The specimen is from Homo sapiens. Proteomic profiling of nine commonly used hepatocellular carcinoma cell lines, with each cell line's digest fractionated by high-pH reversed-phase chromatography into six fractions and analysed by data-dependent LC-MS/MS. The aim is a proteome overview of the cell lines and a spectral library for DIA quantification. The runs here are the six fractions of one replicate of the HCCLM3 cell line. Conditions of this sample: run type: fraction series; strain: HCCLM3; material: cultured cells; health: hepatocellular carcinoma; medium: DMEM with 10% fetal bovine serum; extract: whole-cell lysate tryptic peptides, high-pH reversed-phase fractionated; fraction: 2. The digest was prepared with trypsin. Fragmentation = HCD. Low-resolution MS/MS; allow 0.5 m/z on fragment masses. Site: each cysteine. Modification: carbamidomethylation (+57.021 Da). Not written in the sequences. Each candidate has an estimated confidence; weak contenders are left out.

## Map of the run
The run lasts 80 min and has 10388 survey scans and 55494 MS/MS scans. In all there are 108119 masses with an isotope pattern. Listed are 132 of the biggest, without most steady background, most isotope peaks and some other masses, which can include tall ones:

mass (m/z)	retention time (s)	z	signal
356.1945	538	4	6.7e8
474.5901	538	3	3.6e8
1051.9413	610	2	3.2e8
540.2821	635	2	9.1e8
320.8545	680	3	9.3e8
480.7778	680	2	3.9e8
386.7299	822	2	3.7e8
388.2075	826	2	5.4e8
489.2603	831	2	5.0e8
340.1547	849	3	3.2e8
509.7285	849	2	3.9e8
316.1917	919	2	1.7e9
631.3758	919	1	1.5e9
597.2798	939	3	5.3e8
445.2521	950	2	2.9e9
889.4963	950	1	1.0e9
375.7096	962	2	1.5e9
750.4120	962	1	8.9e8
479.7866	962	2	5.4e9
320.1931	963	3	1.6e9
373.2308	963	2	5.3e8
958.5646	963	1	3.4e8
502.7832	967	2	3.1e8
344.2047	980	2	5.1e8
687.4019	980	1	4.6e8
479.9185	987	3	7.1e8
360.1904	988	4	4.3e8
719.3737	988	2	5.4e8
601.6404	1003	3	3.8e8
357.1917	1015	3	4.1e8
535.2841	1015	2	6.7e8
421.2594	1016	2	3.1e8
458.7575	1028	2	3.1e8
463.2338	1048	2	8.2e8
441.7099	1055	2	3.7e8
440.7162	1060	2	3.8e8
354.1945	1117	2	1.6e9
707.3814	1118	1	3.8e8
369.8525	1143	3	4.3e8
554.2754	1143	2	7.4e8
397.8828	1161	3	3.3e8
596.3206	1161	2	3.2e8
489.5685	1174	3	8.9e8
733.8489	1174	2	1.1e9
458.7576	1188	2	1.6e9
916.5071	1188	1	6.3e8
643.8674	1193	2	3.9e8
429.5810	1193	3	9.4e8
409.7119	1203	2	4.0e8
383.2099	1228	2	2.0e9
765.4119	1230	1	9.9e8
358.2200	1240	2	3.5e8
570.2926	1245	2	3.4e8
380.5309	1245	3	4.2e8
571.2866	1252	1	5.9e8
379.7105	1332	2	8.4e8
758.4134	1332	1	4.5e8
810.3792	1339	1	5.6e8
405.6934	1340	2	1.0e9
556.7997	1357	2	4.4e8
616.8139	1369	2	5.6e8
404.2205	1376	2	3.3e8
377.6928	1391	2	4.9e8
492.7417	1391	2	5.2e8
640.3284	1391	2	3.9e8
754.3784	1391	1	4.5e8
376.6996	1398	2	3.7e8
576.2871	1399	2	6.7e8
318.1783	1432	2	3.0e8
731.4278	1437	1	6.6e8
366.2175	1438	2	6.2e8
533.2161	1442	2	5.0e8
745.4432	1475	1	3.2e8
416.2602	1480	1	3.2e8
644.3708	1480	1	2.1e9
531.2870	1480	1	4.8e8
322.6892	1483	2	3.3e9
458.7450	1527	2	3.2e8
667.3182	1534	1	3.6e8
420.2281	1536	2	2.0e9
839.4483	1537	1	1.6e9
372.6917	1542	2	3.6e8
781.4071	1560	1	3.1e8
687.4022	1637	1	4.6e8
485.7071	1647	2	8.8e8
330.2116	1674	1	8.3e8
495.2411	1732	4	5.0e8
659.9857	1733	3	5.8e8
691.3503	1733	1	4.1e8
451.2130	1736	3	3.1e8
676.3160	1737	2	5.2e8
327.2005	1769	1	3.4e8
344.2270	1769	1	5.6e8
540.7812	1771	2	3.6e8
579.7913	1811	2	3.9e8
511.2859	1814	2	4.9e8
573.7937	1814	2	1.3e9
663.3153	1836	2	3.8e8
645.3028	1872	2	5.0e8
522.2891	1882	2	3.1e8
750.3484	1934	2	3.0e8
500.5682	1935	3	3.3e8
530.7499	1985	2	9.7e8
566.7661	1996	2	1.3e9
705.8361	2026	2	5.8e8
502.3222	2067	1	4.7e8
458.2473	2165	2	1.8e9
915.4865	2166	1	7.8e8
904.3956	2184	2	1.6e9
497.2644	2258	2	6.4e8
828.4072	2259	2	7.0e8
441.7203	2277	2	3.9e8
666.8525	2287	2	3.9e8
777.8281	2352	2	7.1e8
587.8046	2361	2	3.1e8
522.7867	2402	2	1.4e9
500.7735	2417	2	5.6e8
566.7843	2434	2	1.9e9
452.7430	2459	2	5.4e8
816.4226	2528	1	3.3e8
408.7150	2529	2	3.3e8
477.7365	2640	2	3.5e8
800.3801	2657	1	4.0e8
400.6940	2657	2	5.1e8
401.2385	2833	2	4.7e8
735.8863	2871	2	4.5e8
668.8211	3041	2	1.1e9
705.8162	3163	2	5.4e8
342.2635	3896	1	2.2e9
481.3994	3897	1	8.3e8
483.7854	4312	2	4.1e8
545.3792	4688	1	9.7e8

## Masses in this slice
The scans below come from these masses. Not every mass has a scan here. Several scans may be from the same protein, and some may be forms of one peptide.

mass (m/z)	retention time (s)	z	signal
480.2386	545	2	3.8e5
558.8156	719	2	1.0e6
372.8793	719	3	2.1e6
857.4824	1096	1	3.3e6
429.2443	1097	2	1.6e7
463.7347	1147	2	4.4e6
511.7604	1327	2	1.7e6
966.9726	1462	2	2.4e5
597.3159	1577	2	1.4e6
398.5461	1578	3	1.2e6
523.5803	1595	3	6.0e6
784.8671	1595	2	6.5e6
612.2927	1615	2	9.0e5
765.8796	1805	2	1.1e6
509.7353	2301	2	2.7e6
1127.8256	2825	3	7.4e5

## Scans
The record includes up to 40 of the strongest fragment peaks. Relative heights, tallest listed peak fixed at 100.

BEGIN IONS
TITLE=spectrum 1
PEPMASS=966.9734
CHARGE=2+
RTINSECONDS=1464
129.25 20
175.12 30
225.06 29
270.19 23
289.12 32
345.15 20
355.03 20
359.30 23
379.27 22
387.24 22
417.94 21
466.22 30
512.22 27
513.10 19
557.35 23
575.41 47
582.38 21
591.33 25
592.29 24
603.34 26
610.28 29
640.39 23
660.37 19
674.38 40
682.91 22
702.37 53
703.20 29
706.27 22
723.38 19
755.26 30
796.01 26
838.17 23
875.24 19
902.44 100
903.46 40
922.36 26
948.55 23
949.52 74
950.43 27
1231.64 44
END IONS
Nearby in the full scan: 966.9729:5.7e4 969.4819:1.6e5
Shortlist: {"HSIQHVPGDIEQTSQEK": 0.90}
From: Rap guanine nucleotide exchange factor 6 (RAPGEF6, Q8TEU7)
Annotated peaks: 225.06 is b2, 387.24 is y3-NH3, 466.22 is b4, 592.29 is y5, 603.34 is b5, 674.38 is a6, 702.37 is b6, 703.20 is b6 M+1, 1231.64 is y11

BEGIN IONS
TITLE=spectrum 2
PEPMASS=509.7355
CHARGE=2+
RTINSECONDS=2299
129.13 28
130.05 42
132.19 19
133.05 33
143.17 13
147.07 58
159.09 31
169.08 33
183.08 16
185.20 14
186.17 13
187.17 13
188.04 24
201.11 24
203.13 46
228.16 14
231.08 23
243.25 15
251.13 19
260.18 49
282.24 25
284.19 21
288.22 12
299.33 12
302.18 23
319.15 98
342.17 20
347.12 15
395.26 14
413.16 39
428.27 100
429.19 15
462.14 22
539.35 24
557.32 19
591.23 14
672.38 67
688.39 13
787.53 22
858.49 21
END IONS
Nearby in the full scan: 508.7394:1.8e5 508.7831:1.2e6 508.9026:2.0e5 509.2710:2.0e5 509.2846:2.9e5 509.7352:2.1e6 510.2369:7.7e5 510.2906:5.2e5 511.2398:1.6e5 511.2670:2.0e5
Shortlist: {"CWDEPAIK": 0.99}
From: Puromycin-sensitive aminopeptidase (NPEPPS, P55786)
Annotated peaks: 129.13 is y1-H2O, 130.05 is y1-NH3, 133.05 is a1, 147.07 is y1, 159.09 is immonium W, 243.25 is y2-NH3, 260.18 is y2, 319.15 is a2, 347.12 is b2, 428.27 is y4, 429.19 is y4 M+1, 462.14 is b3, 539.35 is y5-H2O, 557.32 is y5, 591.23 is b4, 672.38 is y6, 858.49 is y7

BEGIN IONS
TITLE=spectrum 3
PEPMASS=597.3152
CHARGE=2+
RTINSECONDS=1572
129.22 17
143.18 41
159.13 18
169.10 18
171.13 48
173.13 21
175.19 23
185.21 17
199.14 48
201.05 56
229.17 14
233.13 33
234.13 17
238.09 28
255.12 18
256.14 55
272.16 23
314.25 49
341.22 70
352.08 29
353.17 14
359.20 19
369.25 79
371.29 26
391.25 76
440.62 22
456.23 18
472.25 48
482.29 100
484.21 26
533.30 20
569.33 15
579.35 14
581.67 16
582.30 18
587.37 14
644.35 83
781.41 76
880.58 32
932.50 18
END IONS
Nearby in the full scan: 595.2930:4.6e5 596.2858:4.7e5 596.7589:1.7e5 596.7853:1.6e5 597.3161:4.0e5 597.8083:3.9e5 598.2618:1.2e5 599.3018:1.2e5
Shortlist: {"AEIVHGDLSPR": 0.99}
From: Mitotic checkpoint serine/threonine-protein kinase BUB1 beta (BUB1B, O60566)
Annotated peaks: 173.13 is a2, 175.19 is y1, 201.05 is b2, 255.12 is y2-NH3, 272.16 is y2, 314.25 is b3, 341.22 is y3-H2O, 359.20 is y3, 391.25 is y7²⁺, 472.25 is y4, 569.33 is y5-H2O, 579.35 is a6, 587.37 is y5, 644.35 is y6, 781.41 is y7, 880.58 is y8

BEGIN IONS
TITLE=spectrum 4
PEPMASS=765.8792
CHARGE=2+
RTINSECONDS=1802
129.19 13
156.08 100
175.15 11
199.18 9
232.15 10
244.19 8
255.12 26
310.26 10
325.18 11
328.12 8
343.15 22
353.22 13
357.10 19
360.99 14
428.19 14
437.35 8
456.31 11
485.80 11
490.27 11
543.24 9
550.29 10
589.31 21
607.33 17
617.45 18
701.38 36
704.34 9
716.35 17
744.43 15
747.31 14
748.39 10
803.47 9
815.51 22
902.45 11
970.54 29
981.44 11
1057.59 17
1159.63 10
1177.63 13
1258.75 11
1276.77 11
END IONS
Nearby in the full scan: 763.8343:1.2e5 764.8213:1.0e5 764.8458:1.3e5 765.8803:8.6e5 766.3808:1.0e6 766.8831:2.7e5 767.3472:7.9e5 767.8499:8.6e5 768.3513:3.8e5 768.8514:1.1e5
Shortlist: {"ESGSLSPEHGPVVVH": 0.99}
From: Tyrosine-protein phosphatase non-receptor type 1 (PTPN1, P18031)
Annotated peaks: 156.08 is y1, 199.18 is b2-H2O, 255.12 is y2, 343.15 is b4-H2O, 428.19 is y8-H2O²⁺, 437.35 is y8²⁺, 456.31 is b5-H2O, 485.80 is y9²⁺, 543.24 is b6-H2O, 550.29 is y5, 589.31 is y6-H2O or b12²⁺, 607.33 is y6, 701.38 is y14²⁺, 744.43 is y7, 970.54 is y9, 981.44 is b10, 1057.59 is y10, 1159.63 is b12-H2O, 1177.63 is b12, 1276.77 is b13

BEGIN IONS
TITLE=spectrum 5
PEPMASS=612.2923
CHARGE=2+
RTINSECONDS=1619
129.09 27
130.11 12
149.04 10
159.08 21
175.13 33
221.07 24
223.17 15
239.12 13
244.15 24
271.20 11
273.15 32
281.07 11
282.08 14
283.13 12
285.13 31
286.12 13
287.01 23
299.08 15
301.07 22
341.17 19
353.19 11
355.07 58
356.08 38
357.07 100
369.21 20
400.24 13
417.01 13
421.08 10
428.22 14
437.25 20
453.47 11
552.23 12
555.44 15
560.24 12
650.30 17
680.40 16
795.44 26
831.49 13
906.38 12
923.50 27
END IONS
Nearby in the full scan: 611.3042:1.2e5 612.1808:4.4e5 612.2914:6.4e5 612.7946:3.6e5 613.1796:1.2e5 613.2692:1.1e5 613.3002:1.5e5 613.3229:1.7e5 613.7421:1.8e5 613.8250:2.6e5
Shortlist: {"NWQDKDVYR": 0.99}
From: Hyaluronidase-2 (HYAL2, Q12891)
Annotated peaks: 159.08 is immonium W, 175.13 is y1, 273.15 is a2, 301.07 is b2, 437.25 is y3, 552.23 is y4, 555.44 is y8²⁺, 680.40 is y5, 795.44 is y6, 923.50 is y7

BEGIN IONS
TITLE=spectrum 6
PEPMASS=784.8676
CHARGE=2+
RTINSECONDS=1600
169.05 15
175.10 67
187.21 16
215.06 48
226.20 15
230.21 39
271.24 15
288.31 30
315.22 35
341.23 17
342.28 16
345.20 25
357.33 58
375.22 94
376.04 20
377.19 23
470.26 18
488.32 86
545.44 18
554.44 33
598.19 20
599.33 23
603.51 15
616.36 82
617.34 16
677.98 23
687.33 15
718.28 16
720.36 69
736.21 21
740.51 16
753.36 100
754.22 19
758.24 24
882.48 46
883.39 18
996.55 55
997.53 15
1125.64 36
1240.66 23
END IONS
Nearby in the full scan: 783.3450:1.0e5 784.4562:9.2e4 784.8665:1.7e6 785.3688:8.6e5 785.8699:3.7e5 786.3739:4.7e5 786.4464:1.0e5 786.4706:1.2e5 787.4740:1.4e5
Shortlist: {"VDNDENEHQLSLR": 0.99}
From: Nucleophosmin (NPM1, P06748)
Annotated peaks: 175.10 is y1, 187.21 is a2, 215.06 is b2, 271.24 is y2-NH3, 288.31 is y2, 375.22 is y3, 376.04 is y3 M+1, 377.19 is y6²⁺, 470.26 is y4-H2O, 488.32 is y4, 599.33 is y5-NH3, 616.36 is y5, 617.34 is y5 M+1, 677.98 is y11²⁺, 687.33 is b6, 753.36 is y6, 754.22 is y6 M+1, 882.48 is y7, 883.39 is y7 M+1, 996.55 is y8, 997.53 is y8 M+1, 1125.64 is y9, 1240.66 is y10

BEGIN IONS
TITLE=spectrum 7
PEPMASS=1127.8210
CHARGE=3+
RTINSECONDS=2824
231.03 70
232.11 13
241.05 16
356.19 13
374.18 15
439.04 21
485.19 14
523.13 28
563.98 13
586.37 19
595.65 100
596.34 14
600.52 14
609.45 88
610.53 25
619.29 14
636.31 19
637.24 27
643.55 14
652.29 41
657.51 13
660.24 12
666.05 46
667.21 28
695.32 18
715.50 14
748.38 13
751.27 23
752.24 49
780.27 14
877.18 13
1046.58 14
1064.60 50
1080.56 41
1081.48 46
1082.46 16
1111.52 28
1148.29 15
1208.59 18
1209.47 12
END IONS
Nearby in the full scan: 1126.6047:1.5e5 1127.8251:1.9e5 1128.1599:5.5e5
Shortlist: {"CGSGPVHISGQ(deam)HLVAVEEDAESEDEEEEDVK": 0.65, "CGSGPVHISGQHLVAVEEDAESEDEEEEDVK via the M+1 peak": 0.05}
From: Nucleophosmin (NPM1, P06748), if the peptide is right
Annotated peaks, assuming the first: 619.29 is y5, 695.32 is b7, 748.38 is y6, 751.27 is b15²⁺, 1081.48 is b11, 1208.59 is y10, 1209.47 is y10 M+1

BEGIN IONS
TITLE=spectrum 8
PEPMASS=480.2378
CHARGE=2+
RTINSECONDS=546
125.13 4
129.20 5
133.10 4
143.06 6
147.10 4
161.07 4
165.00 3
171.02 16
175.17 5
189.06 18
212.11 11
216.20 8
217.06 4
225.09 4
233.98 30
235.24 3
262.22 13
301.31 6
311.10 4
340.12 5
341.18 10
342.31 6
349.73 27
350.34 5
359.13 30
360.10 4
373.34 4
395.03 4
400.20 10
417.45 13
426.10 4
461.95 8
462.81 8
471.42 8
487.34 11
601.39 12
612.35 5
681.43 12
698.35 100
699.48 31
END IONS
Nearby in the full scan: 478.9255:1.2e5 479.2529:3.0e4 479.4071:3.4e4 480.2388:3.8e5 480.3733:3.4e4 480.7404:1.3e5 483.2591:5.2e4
Shortlist: unassigned

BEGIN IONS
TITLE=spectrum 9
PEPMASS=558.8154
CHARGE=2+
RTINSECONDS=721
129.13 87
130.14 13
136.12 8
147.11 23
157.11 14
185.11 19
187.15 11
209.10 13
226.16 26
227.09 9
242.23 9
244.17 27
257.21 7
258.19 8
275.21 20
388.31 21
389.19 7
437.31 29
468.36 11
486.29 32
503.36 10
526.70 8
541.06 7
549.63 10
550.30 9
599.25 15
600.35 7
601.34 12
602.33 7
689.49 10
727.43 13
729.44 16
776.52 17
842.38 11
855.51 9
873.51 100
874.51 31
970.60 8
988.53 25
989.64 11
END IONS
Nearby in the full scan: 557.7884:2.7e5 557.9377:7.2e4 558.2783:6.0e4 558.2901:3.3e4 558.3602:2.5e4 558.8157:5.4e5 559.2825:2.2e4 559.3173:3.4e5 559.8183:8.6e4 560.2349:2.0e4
Shortlist: {"KDPSSVDIKK": 0.99}
From: Tyrosine-protein phosphatase non-receptor type 1 (PTPN1, P18031)
Annotated peaks: 129.13 is y1-H2O, 147.11 is y1, 226.16 is b2-H2O, 244.17 is b2, 257.21 is y2-H2O, 258.19 is y2-NH3 or b5²⁺, 275.21 is y2, 388.31 is y3, 389.19 is y3 M+1, 437.31 is y8²⁺, 503.36 is y4, 549.63 is prec-H2O²⁺, 689.49 is y6, 729.44 is b7, 776.52 is y7, 842.38 is b8, 855.51 is y8-H2O, 873.51 is y8, 874.51 is y8 M+1, 970.60 is b9, 988.53 is y9, 989.64 is y9 M+1

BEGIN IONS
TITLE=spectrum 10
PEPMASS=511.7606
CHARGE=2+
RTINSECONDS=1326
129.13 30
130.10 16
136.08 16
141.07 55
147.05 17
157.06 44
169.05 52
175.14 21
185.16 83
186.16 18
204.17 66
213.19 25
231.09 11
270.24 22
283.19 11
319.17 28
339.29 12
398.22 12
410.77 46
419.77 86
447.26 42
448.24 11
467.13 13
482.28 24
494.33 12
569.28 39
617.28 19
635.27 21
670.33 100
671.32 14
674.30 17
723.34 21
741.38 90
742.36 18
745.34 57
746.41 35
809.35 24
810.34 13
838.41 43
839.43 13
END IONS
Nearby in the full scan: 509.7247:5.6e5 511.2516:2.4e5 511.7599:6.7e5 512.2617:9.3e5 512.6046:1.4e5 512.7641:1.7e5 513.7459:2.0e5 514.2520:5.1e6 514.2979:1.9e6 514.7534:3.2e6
Shortlist: {"LAPATSYDGK": 0.99}
From: FHF complex subunit HOOK-interacting protein 2B (FHIP2B, Q86V87)
Annotated peaks: 129.13 is y1-H2O, 136.08 is immonium Y, 147.05 is y1, 157.06 is a2, 185.16 is b2, 204.17 is y2, 319.17 is y3, 419.77 is y8²⁺, 482.28 is y4, 569.28 is y5, 670.33 is y6, 671.32 is y6 M+1, 723.34 is y7-H2O, 741.38 is y7, 742.36 is y7 M+1, 838.41 is y8, 839.43 is y8 M+1

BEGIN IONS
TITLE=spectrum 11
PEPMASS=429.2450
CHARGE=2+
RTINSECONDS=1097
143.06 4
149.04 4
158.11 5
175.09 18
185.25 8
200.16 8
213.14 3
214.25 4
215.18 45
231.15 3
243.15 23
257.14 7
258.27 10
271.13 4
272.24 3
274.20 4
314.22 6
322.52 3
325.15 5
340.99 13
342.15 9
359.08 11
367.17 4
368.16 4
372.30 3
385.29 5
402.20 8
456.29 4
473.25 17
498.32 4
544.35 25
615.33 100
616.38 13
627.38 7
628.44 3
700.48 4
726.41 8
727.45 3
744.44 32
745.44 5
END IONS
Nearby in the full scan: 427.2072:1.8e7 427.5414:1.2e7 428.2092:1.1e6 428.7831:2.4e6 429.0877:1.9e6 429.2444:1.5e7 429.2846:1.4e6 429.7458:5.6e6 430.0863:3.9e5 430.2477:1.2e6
Shortlist: {"LEAAAQVR": 0.99}
From: Puromycin-sensitive aminopeptidase (NPEPPS, P55786) (or a close relative)
Annotated peaks: 158.11 is y1-NH3, 175.09 is y1, 215.18 is a2, 243.15 is b2, 257.14 is y2-NH3, 274.20 is y2, 314.22 is b3, 367.17 is b4-H2O, 402.20 is y3, 473.25 is y4, 544.35 is y5, 615.33 is y6, 616.38 is y6 M+1, 726.41 is y7-H2O, 744.44 is y7, 745.44 is y7 M+1

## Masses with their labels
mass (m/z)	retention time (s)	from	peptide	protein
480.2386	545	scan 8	unassigned	-
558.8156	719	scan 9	KDPSSVDIKK	PTPN1
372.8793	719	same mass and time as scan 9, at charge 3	KDPSSVDIKK	PTPN1
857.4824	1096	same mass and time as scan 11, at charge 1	LEAAAQVR	NPEPPS (or a close relative)
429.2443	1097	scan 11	LEAAAQVR	NPEPPS (or a close relative)
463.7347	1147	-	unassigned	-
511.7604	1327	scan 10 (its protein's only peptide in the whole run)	LAPATSYDGK	FHIP2B (rests on one peptide)
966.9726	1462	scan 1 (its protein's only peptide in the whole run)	HSIQHVPGDIEQTSQEK	RAPGEF6 (rests on one peptide)
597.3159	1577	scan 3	AEIVHGDLSPR	BUB1B
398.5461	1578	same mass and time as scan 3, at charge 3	AEIVHGDLSPR	BUB1B
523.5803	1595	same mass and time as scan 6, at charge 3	VDNDENEHQLSLR	NPM1
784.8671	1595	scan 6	VDNDENEHQLSLR	NPM1
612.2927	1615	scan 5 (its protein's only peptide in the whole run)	NWQDKDVYR	HYAL2 (rests on one peptide)
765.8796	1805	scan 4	ESGSLSPEHGPVVVH	PTPN1
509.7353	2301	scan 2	CWDEPAIK	NPEPPS
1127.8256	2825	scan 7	CGSGPVHISGQ(deam)HLVAVEEDAESEDEEEEDVK (uncertain)	NPM1, if the peptide is right

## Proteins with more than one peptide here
- Scans 2 and 11: 2 peptides of Puromycin-sensitive aminopeptidase (NPEPPS, P55786). These scans cover residues 80-87 and 190-197 of its 919 residues. 1 of the peptides could also come from a close relative.
- Scans 4 and 9: 2 peptides of Tyrosine-protein phosphatase non-receptor type 1 (PTPN1, P18031). These scans cover residues 200-214 and 239-248 of its 435 residues.